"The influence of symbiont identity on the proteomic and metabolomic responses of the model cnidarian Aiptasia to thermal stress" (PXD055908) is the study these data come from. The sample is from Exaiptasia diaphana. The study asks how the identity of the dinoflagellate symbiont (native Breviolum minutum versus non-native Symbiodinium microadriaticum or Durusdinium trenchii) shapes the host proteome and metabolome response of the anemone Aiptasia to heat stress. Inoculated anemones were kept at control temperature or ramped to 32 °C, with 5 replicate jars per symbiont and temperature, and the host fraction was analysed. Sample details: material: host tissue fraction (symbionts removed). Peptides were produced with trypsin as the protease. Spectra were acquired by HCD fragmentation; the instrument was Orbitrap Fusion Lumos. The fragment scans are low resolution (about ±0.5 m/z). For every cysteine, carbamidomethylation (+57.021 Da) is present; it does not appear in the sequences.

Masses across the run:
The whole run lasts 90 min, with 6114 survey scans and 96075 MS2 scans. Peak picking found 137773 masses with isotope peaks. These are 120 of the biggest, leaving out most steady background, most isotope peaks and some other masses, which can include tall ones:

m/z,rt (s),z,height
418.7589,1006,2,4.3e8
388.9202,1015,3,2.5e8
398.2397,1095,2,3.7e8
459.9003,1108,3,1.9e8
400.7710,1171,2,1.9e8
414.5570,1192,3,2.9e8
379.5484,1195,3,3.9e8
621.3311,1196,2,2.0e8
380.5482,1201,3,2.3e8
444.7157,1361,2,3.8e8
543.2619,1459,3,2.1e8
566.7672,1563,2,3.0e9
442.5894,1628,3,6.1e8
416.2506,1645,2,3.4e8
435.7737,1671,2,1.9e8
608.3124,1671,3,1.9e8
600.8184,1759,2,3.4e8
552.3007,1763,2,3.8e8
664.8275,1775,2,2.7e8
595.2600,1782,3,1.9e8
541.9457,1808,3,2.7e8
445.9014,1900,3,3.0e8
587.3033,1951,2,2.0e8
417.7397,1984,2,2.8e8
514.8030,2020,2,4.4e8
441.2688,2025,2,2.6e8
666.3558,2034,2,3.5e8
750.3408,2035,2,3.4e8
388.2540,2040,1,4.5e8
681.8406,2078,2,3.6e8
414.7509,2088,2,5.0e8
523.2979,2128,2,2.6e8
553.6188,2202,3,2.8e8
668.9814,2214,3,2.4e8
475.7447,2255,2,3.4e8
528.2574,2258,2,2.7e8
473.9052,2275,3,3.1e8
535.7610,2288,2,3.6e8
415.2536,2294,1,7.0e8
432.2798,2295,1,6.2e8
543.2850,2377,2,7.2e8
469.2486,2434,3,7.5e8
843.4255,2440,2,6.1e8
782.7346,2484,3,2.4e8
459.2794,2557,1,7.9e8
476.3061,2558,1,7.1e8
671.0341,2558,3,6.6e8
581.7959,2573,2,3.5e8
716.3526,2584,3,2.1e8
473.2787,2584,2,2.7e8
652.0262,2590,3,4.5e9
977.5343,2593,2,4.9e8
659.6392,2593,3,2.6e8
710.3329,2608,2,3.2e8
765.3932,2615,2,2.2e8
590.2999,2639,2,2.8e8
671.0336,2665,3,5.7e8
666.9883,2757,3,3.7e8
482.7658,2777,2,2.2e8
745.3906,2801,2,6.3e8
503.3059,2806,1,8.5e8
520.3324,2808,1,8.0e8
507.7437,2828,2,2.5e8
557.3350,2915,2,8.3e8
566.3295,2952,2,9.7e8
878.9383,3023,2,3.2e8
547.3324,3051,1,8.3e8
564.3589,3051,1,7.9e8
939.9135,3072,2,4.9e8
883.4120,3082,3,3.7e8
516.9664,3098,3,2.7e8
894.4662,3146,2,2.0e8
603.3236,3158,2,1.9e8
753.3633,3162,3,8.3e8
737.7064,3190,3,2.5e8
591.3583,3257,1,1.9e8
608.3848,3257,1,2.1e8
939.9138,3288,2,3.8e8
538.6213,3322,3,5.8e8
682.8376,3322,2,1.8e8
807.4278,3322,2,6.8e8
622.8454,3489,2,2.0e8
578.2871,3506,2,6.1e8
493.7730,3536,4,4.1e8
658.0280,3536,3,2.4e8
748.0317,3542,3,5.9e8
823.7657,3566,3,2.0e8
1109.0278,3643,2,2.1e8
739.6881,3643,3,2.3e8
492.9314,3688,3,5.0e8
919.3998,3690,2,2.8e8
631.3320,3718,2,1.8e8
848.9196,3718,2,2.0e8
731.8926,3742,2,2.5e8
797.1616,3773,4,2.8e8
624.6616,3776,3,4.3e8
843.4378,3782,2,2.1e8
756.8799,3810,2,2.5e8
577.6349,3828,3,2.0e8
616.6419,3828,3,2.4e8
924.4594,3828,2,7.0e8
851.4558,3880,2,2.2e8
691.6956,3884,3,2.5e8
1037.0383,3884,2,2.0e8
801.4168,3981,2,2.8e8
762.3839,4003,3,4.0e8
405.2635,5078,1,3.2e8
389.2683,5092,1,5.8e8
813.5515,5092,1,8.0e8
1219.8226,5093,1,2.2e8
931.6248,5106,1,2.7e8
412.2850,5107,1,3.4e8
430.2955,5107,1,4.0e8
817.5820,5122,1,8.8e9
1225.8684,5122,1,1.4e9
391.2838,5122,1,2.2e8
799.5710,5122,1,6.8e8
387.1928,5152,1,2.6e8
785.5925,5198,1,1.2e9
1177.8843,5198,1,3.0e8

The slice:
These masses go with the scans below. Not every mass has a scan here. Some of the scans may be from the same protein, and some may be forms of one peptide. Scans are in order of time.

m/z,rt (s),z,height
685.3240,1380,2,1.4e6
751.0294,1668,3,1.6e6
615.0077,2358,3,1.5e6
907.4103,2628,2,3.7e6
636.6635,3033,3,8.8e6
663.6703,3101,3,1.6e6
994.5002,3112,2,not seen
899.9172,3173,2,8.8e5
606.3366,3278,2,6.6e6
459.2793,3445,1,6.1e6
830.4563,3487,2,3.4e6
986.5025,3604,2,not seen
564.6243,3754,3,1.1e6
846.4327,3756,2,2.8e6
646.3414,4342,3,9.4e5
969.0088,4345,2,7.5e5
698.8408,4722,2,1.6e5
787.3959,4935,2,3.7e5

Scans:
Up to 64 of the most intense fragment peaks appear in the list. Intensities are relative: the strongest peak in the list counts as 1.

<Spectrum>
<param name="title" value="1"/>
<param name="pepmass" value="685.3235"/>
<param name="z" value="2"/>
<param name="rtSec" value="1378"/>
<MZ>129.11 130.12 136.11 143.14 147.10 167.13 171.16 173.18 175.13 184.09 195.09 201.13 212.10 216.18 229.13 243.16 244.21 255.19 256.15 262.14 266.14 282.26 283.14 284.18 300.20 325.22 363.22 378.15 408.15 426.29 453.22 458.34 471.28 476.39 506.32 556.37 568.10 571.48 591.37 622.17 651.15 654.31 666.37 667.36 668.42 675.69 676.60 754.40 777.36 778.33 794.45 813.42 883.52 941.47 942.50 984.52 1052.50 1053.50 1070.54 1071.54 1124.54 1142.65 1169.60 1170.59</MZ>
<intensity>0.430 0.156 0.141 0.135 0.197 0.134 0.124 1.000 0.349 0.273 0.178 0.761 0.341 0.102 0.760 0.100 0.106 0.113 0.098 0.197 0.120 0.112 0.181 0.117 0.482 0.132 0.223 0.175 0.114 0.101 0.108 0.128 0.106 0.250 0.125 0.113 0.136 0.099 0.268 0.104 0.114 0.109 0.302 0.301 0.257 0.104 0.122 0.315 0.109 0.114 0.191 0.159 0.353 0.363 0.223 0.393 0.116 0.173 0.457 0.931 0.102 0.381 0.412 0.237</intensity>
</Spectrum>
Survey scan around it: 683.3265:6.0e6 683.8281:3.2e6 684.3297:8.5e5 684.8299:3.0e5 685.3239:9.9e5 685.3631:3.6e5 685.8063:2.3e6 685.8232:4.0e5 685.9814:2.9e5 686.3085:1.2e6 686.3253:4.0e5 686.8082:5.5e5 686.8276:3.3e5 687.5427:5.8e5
Top hit: TVVEFQCQSGSK
Reliability: high
Lower-ranked matches: none in contention
Protein: Aminopeptidase (A0A913YS51)
Fragment assignments: 129.11 = y1-18; 147.10 = y1; 173.18 = a2; 201.13 = b2; 216.18 = y2-18; 282.26 = b3-18; 300.20 = b3; 378.15 = y4; 471.28 = y8(2+); 506.32 = y5; 666.37 = y6; 676.60 = precursor-18(2+); 777.36 = y7-17; 794.45 = y7; 941.47 = y8; 942.50 = y8 13C; 1052.50 = y9-18; 1053.50 = y9-17; 1070.54 = y9; 1169.60 = y10; 1170.59 = y10 13C

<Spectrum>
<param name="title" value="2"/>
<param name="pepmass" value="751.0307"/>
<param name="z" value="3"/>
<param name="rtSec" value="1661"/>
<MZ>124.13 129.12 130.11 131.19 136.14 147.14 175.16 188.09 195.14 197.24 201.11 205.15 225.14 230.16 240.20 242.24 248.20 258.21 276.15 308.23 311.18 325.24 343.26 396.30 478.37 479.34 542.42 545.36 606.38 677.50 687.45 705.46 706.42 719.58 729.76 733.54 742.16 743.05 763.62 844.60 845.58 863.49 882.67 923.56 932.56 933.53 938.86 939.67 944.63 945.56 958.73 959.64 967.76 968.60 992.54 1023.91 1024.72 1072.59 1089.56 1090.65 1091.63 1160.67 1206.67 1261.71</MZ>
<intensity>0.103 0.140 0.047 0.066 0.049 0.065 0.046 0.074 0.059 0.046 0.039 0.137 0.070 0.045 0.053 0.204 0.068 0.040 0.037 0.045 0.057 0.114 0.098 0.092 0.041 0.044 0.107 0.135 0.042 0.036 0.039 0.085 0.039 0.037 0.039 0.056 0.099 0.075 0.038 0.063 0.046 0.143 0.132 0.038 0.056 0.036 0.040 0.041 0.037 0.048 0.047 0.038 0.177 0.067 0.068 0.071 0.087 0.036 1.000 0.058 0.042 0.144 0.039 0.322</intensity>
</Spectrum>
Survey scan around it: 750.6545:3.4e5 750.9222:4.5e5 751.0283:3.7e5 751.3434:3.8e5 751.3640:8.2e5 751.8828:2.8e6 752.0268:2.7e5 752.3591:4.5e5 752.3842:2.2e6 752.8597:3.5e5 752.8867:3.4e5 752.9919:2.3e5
Top hit: GM[Oxidation]IGLSNNEIDKEEVKDDTK
Reliability: high
Lower-ranked matches: none in contention
Protein: Aminopeptidase (A0A913YS51)
Fragment assignments: 129.12 = y1-18; 147.14 = y1; 205.15 = b2; 230.16 = y2-18; 248.20 = y2; 478.37 = y4; 606.38 = y5; 687.45 = y6-18; 705.46 = y6; 706.42 = y6 13C; 882.67 = y15(2+); 932.56 = b9; 933.53 = b9 13C; 967.76 = y17(2+); 1160.67 = b11; 1206.67 = y10

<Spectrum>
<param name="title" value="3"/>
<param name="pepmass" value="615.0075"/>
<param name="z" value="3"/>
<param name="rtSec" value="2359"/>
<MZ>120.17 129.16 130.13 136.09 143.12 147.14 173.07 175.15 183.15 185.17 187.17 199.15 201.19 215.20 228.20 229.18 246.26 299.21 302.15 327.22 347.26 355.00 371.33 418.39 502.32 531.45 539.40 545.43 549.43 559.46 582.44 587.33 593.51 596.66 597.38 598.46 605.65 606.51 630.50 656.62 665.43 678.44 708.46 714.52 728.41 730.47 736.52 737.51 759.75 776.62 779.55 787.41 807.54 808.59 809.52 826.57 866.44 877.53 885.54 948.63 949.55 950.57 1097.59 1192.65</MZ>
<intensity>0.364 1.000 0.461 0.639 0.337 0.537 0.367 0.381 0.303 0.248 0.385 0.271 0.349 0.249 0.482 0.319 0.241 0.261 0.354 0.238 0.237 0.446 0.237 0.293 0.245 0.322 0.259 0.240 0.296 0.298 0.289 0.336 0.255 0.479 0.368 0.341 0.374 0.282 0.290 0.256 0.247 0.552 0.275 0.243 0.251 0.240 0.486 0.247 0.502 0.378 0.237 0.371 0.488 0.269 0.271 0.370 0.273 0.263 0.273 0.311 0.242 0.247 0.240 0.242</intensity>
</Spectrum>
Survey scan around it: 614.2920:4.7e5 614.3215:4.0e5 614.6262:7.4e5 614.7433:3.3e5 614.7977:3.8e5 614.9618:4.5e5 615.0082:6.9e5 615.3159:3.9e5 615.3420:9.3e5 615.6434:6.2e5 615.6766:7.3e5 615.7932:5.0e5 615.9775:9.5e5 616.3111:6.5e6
Top hit: LNRLPAAASGDM[Oxidation]VLATVK
Reliability: high
Lower-ranked matches: none in contention
Protein: Large ribosomal subunit protein uL14 (A0A913XM80)
Fragment assignments: 129.16 = y1-18; 147.14 = y1; 228.20 = b2; 246.26 = y2; 347.26 = y3; 418.39 = y4; 531.45 = y5; 539.40 = y16(3+); 545.43 = y11-18(2+); 630.50 = y6; 665.43 = b6; 708.46 = a7; 730.47 = y15(2+); 736.52 = b7; 737.51 = b7 13C; 779.55 = a8; 807.54 = b8

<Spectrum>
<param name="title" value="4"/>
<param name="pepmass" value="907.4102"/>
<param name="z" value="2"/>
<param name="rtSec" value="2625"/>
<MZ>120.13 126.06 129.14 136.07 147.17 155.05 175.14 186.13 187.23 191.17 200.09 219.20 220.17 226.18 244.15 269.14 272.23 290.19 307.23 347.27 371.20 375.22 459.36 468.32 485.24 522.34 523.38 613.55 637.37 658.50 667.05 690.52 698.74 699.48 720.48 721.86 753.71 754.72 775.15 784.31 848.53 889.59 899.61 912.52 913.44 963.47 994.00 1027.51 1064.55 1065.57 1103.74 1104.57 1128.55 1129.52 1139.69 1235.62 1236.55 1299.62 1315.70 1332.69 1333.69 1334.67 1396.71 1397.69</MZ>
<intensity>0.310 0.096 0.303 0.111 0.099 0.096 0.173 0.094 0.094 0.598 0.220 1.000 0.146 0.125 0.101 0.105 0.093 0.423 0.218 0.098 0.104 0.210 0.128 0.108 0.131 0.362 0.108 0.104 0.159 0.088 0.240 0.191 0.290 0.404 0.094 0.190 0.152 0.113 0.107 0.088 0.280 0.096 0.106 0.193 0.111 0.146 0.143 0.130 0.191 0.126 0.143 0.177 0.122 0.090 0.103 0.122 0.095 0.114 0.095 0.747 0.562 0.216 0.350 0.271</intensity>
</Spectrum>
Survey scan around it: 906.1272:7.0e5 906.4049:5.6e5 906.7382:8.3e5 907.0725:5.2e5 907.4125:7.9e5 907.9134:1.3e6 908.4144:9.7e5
Top hit: AFAQPGNTDQM[Oxidation]DFSLR
Reliability: high
Lower-ranked matches: none in contention
Protein: Aminopeptidase (A0A913YS51)
Fragment assignments: 120.13 = Imm-F; 175.14 = y1; 191.17 = a2; 219.20 = b2; 272.23 = b3-18; 290.19 = b3; 375.22 = y3; 522.34 = y4; 523.38 = y4 13C; 637.37 = y5; 784.31 = y6; 912.52 = y7; 913.44 = y7 13C; 1027.51 = y8; 1128.55 = y9; 1129.52 = y9 13C; 1299.62 = y11; 1396.71 = y12; 1397.69 = y12 13C

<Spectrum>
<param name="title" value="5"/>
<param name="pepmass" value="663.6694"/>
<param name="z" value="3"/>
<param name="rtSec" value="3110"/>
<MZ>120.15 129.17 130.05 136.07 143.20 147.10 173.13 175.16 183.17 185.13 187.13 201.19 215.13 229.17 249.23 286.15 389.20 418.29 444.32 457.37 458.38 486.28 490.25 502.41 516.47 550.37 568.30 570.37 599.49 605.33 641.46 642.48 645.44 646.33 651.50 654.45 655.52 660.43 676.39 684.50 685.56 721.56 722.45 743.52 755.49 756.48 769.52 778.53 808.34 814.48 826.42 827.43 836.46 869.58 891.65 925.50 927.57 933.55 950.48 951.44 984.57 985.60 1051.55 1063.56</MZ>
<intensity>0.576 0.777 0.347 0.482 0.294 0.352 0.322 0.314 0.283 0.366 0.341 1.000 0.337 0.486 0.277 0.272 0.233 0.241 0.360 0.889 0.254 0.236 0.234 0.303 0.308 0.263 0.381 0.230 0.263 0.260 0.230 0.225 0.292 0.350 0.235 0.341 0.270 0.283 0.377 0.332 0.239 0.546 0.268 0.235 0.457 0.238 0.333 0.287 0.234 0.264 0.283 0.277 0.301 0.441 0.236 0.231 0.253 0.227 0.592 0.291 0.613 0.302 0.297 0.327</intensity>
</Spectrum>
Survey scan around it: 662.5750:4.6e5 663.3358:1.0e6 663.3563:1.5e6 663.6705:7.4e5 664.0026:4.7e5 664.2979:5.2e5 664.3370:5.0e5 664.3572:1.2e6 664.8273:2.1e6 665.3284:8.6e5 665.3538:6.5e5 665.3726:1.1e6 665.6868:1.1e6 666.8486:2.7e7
Top hit: IAM[Oxidation]GLPVGAVINCADNTGAK via the M+1 peak
Reliability: high
Lower-ranked matches: none in contention
Protein: Large ribosomal subunit protein uL14 (A0A913XM80)
Fragment assignments: 129.17 = y1-18; 147.10 = y1; 185.13 = b2; 389.20 = b4; 490.25 = y5; 502.41 = b5; 599.49 = b6; 605.33 = y6; 676.39 = y7; 755.49 = b8; 756.48 = b8 13C; 826.42 = b9; 836.46 = y8; 925.50 = b10; 950.48 = y9; 951.44 = y9 13C; 1063.56 = y10

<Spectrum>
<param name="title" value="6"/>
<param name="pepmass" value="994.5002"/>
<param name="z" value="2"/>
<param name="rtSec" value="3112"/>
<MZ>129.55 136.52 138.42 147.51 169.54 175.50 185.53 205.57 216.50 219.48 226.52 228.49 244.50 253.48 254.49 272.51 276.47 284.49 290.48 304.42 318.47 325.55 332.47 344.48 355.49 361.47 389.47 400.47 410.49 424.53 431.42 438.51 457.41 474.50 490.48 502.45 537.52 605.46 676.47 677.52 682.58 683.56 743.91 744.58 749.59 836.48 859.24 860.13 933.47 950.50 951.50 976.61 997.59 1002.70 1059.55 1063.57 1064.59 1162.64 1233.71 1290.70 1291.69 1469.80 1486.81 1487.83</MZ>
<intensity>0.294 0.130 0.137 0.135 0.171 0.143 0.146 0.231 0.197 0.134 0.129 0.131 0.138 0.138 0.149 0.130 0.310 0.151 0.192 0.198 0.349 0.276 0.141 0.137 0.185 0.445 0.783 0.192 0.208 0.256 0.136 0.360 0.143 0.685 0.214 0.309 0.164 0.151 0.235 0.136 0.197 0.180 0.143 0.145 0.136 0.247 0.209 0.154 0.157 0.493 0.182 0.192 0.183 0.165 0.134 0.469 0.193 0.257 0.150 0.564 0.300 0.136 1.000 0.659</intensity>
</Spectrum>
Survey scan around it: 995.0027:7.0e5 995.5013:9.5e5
Top hit: IAM[Oxidation]GLPVGAVINCADNTGAK
Reliability: high
Lower-ranked matches: none in contention
Protein: Large ribosomal subunit protein uL14 (A0A913XM80)
Fragment assignments: 304.42 = a3; 389.47 = b4; 490.48 = y5; 502.45 = b5; 605.46 = y6; 676.47 = y7; 677.52 = y7 13C; 743.91 = y15(2+); 836.48 = y8; 933.47 = y9-17; 950.50 = y9; 951.50 = y9 13C; 1063.57 = y10; 1064.59 = y10 13C; 1162.64 = y11; 1233.71 = y12; 1290.70 = y13; 1291.69 = y13 13C; 1469.80 = y15-17; 1486.81 = y15; 1487.83 = y15 13C

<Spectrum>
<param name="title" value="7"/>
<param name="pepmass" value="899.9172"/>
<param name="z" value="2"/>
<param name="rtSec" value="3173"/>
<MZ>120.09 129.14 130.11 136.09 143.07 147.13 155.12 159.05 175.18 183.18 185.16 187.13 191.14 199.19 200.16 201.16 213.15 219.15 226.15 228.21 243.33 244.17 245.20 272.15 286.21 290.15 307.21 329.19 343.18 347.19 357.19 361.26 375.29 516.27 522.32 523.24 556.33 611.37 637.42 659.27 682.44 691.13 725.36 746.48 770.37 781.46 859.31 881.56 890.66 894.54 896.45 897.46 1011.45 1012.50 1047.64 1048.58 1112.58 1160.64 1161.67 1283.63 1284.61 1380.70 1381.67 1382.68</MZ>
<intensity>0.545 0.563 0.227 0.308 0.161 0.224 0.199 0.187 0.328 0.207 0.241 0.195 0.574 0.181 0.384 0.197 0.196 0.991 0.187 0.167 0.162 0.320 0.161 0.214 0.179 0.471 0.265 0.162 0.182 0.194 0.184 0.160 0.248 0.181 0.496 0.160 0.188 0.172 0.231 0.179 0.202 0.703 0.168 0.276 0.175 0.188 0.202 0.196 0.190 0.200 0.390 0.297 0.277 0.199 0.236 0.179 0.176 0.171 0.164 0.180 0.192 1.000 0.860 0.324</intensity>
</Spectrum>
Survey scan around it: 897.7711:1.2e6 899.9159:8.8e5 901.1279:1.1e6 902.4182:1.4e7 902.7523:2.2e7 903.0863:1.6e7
Top hit: AFAQPGNTDQMDFSLR via the M+1 peak
Reliability: high
Lower-ranked matches: none in contention
Protein: Aminopeptidase (A0A913YS51)
Fragment assignments: 120.09 = Imm-F; 175.18 = y1; 191.14 = a2; 219.15 = b2; 272.15 = b3-18; 290.15 = b3; 357.19 = y3-18; 375.29 = y3; 522.32 = y4; 523.24 = y4 13C; 637.42 = y5; 691.13 = y12(2+); 770.37 = b8-17; 890.66 = precursor-18(2+); 896.45 = y7; 1011.45 = y8; 1112.58 = y9; 1283.63 = y11; 1380.70 = y12; 1381.67 = y12 13C

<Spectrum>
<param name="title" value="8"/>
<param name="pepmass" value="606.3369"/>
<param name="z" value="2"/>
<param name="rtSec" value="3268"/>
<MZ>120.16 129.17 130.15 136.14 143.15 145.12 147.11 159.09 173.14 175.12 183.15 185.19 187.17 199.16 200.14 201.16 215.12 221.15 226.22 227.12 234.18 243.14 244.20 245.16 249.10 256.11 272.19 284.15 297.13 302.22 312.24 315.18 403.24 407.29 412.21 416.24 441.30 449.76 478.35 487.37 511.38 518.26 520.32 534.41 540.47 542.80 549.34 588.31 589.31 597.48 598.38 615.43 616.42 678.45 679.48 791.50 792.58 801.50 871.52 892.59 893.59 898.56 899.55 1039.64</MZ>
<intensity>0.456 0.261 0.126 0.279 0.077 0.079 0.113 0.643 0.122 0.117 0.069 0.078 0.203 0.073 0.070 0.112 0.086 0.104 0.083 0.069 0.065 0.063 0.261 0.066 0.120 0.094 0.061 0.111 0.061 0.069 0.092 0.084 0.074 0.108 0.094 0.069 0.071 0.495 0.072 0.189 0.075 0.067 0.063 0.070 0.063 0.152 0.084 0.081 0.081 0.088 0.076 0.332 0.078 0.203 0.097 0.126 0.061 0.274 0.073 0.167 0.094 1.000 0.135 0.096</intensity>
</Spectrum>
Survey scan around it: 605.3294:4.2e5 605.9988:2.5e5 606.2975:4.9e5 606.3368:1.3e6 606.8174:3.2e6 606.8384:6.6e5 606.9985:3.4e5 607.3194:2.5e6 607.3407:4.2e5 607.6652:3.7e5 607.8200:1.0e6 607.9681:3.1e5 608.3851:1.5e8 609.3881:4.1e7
Top hit: ATFTISLAYPK
Reliability: high
Lower-ranked matches: none in contention
Protein: Aminopeptidase (A0A913YS51)
Fragment assignments: 120.16 = Imm-F; 129.17 = y1-18; 136.14 = Imm-Y; 145.12 = a2; 147.11 = y1; 173.14 = b2; 226.22 = y2-18; 244.20 = y2; 302.22 = b3-18; 403.24 = b4-18; 407.29 = y3; 478.35 = y4; 511.38 = y9-18(2+); 520.32 = y9(2+); 534.41 = b5; 597.48 = precursor-18(2+); 678.45 = y6; 679.48 = y6 13C; 791.50 = y7; 792.58 = y7 13C; 892.59 = y8; 893.59 = y8 13C; 1039.64 = y9

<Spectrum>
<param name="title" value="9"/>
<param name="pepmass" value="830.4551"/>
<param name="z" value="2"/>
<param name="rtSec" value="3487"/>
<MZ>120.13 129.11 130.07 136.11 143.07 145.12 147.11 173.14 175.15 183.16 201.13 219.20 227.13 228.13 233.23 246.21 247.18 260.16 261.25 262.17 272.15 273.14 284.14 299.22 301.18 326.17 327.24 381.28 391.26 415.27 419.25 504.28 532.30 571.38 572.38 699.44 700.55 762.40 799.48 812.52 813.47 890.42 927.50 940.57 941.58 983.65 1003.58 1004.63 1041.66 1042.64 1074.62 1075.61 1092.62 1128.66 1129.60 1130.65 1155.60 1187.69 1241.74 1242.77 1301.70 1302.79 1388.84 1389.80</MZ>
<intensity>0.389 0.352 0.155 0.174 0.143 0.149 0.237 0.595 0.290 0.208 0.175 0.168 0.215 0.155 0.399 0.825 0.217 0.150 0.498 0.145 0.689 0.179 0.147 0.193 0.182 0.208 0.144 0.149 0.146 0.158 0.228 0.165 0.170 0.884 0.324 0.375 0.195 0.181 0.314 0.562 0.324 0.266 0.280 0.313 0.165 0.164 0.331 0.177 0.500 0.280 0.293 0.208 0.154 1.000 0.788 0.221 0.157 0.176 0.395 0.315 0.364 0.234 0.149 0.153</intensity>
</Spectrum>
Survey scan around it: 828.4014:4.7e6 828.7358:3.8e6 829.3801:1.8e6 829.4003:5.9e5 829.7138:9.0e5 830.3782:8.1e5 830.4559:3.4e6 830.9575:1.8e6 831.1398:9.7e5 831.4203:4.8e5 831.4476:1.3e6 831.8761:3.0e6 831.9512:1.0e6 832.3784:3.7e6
Top hit: TAVFLSTQLQPLDAR
Reliability: high
Lower-ranked matches: none in contention
Protein: Aminopeptidase (A0A913YS51)
Fragment assignments: 120.13 = Imm-F; 145.12 = a2; 173.14 = b2; 175.15 = y1; 246.21 = y2; 272.15 = b3; 391.26 = a4; 419.25 = b4; 504.28 = a5; 532.30 = b5; 571.38 = y5; 572.38 = y5 13C; 699.44 = y6; 700.55 = y6 13C; 812.52 = y7; 813.47 = y7 13C; 940.57 = y8; 941.58 = y8 13C; 1041.66 = y9; 1042.64 = y9 13C; 1128.66 = y10; 1129.60 = y10 13C; 1241.74 = y11; 1242.77 = y11 13C; 1388.84 = y12; 1389.80 = y12 13C

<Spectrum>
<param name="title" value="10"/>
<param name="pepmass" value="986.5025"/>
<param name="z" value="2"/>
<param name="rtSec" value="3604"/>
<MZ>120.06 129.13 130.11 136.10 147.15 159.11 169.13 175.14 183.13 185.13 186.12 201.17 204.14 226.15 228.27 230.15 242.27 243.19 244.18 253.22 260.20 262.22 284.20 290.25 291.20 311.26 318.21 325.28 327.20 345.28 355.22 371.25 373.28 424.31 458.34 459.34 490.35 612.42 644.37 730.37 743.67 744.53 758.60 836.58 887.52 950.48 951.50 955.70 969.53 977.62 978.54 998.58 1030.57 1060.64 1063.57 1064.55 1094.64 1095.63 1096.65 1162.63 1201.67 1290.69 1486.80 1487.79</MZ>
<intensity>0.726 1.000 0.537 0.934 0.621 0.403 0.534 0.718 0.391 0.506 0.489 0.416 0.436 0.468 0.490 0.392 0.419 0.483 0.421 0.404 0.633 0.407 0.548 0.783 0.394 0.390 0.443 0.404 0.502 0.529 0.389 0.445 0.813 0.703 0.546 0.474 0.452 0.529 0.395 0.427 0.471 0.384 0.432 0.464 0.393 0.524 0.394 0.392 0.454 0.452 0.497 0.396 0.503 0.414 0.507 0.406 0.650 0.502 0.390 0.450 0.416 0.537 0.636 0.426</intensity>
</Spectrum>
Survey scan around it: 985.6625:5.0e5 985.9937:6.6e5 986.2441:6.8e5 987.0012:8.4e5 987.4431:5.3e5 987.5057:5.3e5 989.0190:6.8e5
Compared with scan 6, this peptide measures about 16.00 Da lighter. Shared peaks include that scan's y5, y9, y10, y11, y13 and y15. Moved by the same mass: scan 6's b4 to 373.28.
Top hit: IAMGLPVGAVINCADNTGAK
Reliability: high
Lower-ranked matches: none in contention
Protein: Large ribosomal subunit protein uL14 (A0A913XM80)
Fragment assignments: 129.13 = y1-18; 147.15 = y1; 185.13 = b2; 355.22 = b4-18; 373.28 = b4; 490.35 = y5; 950.48 = y9; 951.50 = y9 13C; 977.62 = precursor-18(2+); 1063.57 = y10; 1064.55 = y10 13C; 1162.63 = y11; 1290.69 = y13; 1486.80 = y15; 1487.79 = y15 13C

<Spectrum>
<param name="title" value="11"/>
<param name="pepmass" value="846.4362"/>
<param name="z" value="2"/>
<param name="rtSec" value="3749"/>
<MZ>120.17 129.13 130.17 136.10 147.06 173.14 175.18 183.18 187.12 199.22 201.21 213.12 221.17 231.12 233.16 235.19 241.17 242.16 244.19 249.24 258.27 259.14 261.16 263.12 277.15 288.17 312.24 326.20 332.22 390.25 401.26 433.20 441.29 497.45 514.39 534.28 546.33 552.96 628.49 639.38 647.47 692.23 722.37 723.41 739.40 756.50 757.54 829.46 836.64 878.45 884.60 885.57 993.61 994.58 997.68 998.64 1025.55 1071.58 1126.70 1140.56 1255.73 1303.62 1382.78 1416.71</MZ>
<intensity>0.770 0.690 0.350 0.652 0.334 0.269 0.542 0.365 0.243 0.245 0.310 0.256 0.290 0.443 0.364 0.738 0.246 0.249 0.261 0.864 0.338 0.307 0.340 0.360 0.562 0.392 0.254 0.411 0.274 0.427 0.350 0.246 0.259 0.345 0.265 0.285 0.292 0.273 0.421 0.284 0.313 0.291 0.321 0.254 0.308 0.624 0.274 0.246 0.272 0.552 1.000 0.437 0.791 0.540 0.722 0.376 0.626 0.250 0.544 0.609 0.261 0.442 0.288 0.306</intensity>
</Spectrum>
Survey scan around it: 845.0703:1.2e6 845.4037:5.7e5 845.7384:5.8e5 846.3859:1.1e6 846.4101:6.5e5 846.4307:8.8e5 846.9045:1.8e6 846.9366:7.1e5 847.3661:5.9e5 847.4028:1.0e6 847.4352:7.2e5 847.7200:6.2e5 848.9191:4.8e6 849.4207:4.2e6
Top hit: DFSSEEIQQNLLIR
Reliability: high
Lower-ranked matches: none in contention
Protein: Aminopeptidase (A0A913YS51)
Fragment assignments: 120.17 = Imm-F; 175.18 = y1; 235.19 = a2; 263.12 = b2; 288.17 = y2; 332.22 = b3-18; 401.26 = y3; 514.39 = y4; 628.49 = y5; 756.50 = y6; 757.54 = y6 13C; 884.60 = y7; 885.57 = y7 13C; 997.68 = y8; 998.64 = y8 13C; 1126.70 = y9; 1255.73 = y10

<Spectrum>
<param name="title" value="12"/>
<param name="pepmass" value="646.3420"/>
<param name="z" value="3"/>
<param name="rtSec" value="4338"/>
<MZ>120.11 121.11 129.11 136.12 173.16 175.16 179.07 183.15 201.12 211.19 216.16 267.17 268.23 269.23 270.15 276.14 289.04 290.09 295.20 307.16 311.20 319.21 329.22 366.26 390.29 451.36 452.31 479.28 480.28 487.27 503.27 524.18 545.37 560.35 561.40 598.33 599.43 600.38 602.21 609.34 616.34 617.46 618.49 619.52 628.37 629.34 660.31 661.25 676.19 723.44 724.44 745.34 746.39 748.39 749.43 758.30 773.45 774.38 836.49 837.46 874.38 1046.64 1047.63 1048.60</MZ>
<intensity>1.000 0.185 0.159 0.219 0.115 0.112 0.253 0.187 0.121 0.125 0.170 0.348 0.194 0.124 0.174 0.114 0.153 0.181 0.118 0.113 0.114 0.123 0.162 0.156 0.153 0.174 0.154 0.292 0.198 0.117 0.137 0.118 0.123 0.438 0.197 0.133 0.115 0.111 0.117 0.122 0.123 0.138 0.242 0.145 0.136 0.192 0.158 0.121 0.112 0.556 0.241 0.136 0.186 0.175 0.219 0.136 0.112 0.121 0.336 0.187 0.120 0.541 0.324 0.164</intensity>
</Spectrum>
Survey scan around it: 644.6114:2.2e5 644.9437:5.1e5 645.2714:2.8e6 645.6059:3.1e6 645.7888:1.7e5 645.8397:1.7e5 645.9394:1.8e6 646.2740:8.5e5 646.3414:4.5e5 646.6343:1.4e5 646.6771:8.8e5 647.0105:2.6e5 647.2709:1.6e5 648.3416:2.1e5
Top hit: NTIASEFQPLLYGLAGSR
Reliability: high
Lower-ranked matches: none in contention
Protein: Aminopeptidase (A0A913YS51)
Fragment assignments: 120.11 = Imm-F; 136.12 = Imm-Y; 175.16 = y1; 216.16 = b2; 311.20 = b3-18; 319.21 = y3; 329.22 = b3; 390.29 = y4; 487.27 = b5; 503.27 = y5; 524.18 = y10(2+); 560.35 = y6; 561.40 = y6 13C; 598.33 = b6-18; 616.34 = b6; 723.44 = y7; 724.44 = y7 13C; 745.34 = b7-18; 746.39 = b7-17; 774.38 = b14(2+); 836.49 = y8; 837.46 = y8 13C; 874.38 = b8-17; 1046.64 = y10; 1047.63 = y10 13C

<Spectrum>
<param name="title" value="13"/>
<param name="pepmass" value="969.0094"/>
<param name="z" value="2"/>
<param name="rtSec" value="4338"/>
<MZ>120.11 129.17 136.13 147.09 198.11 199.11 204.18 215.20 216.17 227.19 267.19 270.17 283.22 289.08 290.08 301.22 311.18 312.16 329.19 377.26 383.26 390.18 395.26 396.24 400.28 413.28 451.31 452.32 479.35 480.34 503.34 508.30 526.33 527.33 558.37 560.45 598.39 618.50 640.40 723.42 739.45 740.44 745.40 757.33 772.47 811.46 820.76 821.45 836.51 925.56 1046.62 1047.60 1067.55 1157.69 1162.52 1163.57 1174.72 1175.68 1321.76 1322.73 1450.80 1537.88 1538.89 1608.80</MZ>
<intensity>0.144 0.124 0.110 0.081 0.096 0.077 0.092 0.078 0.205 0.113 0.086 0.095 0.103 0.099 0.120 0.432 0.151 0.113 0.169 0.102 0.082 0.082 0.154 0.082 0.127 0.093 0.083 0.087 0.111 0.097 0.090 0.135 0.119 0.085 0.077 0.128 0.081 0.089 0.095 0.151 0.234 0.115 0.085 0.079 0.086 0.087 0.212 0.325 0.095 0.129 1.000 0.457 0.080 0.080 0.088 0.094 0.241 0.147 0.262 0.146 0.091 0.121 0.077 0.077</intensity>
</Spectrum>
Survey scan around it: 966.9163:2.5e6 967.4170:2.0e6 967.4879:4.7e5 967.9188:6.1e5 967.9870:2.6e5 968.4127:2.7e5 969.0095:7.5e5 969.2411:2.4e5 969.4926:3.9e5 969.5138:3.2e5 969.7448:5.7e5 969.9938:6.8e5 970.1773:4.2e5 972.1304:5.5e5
The same neutral mass as scan 12, at another charge and at about the same time. The peaks in common include that scan's b2, b3, y4, y5, y6, y7, y8 and y10.
Top hit: NTIASEFQPLLYGLAGSR
Reliability: high
Lower-ranked matches: none in contention
Protein: Aminopeptidase (A0A913YS51)
Fragment assignments: 120.11 = Imm-F; 136.13 = Imm-Y; 198.11 = b2-18; 216.17 = b2; 301.22 = a3; 311.18 = b3-18; 329.19 = b3; 383.26 = b4-17; 390.18 = y4; 400.28 = b4; 503.34 = y5; 560.45 = y6; 598.39 = b6-18; 723.42 = y7; 745.40 = b7-18; 836.51 = y8; 1046.62 = y10; 1047.60 = y10 13C; 1157.69 = y11-17; 1174.72 = y11; 1175.68 = y11 13C; 1321.76 = y12; 1322.73 = y12 13C; 1450.80 = y13; 1537.88 = y14; 1538.89 = y14 13C; 1608.80 = y15

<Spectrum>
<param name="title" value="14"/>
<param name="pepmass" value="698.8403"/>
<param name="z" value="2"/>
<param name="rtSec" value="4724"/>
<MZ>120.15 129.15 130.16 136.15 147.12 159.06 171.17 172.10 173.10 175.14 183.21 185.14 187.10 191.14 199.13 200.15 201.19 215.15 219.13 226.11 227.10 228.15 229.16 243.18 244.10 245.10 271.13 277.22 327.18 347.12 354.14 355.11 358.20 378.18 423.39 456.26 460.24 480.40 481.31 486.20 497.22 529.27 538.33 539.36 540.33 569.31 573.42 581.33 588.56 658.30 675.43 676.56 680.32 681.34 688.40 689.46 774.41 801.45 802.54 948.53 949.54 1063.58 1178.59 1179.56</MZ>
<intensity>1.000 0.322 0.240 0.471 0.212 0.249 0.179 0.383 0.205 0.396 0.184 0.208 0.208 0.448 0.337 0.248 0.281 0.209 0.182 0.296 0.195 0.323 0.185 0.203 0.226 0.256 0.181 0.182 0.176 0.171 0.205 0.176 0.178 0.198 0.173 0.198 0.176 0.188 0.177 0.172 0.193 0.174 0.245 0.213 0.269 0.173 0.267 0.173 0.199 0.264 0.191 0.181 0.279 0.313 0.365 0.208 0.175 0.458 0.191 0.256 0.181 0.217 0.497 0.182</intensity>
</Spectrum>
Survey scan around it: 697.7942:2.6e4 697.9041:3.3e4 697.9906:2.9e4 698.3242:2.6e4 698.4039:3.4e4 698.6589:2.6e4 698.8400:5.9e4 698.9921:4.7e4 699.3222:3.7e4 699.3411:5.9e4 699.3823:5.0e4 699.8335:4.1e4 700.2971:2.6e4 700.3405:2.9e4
Top hit: AFDDFLDLLGDR
Reliability: high
Lower-ranked matches: none in contention
Protein: Uncharacterized protein (A0A913YJ64)
Fragment assignments: 120.15 = Imm-F; 175.14 = y1; 191.14 = a2; 201.19 = b2-18; 219.13 = b2; 347.12 = y3; 460.24 = y4; 573.42 = y5; 688.40 = y6; 689.46 = y6 13C; 801.45 = y7; 802.54 = y7 13C; 948.53 = y8; 949.54 = y8 13C; 1063.58 = y9; 1178.59 = y10; 1179.56 = y10 13C

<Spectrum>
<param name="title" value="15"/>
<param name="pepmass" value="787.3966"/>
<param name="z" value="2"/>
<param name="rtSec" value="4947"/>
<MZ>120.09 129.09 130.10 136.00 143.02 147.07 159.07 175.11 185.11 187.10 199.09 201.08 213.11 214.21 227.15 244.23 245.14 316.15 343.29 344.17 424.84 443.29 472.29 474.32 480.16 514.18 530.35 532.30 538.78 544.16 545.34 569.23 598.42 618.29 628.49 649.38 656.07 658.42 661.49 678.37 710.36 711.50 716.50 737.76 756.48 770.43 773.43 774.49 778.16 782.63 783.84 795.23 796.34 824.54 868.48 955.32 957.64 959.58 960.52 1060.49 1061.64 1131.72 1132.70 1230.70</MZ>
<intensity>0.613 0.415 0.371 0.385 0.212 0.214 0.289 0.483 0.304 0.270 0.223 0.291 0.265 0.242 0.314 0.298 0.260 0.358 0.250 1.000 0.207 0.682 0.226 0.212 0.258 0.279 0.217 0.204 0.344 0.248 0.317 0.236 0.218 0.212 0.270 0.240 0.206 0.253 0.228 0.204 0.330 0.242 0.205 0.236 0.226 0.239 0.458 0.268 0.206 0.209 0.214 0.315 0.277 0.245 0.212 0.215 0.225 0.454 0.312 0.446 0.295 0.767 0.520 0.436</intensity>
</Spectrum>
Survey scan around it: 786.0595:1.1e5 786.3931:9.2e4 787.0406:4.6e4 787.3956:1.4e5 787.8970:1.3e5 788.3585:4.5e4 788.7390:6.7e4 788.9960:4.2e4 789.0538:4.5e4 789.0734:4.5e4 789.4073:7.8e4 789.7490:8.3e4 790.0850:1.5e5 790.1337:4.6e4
Top hit: [Acetyl]-SDVVATWEVALADR
Reliability: high
Lower-ranked matches: none in contention
Protein: Fas apoptotic inhibitory molecule (A0A913WR50)
Fragment assignments: 159.07 = Imm-W; 175.11 = y1; 227.15 = b2-18; 245.14 = b2; 316.15 = a3; 343.29 = y3-18; 344.17 = b3; 443.29 = b4; 474.32 = y4; 514.18 = b5; 545.34 = y5; 773.43 = y7; 774.49 = y7 13C; 959.58 = y8; 960.52 = y8 13C; 1060.49 = y9; 1061.64 = y9 13C; 1131.72 = y10; 1132.70 = y10 13C; 1230.70 = y11

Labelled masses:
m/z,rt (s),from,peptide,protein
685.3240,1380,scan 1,TVVEFQCQSGSK,Aminopeptidase (A0A913YS51)
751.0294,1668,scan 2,GM[Oxidation]IGLSNNEIDKEEVKDDTK,Aminopeptidase (A0A913YS51)
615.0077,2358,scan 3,LNRLPAAASGDM[Oxidation]VLATVK,Large ribosomal subunit protein uL14 (A0A913XM80)
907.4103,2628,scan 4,AFAQPGNTDQM[Oxidation]DFSLR,Aminopeptidase (A0A913YS51)
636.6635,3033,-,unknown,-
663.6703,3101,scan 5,IAM[Oxidation]GLPVGAVINCADNTGAK via the M+1 peak,Large ribosomal subunit protein uL14 (A0A913XM80)
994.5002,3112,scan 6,IAM[Oxidation]GLPVGAVINCADNTGAK,Large ribosomal subunit protein uL14 (A0A913XM80)
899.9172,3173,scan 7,AFAQPGNTDQMDFSLR via the M+1 peak,Aminopeptidase (A0A913YS51)
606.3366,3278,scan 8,ATFTISLAYPK,Aminopeptidase (A0A913YS51)
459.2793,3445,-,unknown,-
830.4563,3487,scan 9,TAVFLSTQLQPLDAR,Aminopeptidase (A0A913YS51)
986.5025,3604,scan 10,IAMGLPVGAVINCADNTGAK,Large ribosomal subunit protein uL14 (A0A913XM80)
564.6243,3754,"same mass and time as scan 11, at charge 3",DFSSEEIQQNLLIR,Aminopeptidase (A0A913YS51)
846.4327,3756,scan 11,DFSSEEIQQNLLIR,Aminopeptidase (A0A913YS51)
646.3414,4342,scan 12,NTIASEFQPLLYGLAGSR,Aminopeptidase (A0A913YS51)
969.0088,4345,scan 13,NTIASEFQPLLYGLAGSR,Aminopeptidase (A0A913YS51)
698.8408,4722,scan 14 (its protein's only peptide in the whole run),AFDDFLDLLGDR,Uncharacterized protein (A0A913YJ64) (rests on one peptide)
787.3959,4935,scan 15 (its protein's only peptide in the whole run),[Acetyl]-SDVVATWEVALADR,Fas apoptotic inhibitory molecule (A0A913WR50) (rests on one peptide)

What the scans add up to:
- Scans 1, 2, 4, 7, 8, 9, 11, 12 and 13: 7 peptides of Aminopeptidase (A0A913YS51). These scans cover residues 216-230, 243-273, 310-325, 377-390, 764-775 and 828-845 of its 988 residues.
- Scans 3, 5, 6 and 10: 2 peptides of Large ribosomal subunit protein uL14 (A0A913XM80). These scans cover residues 16-35 and 49-66 of its 140 residues.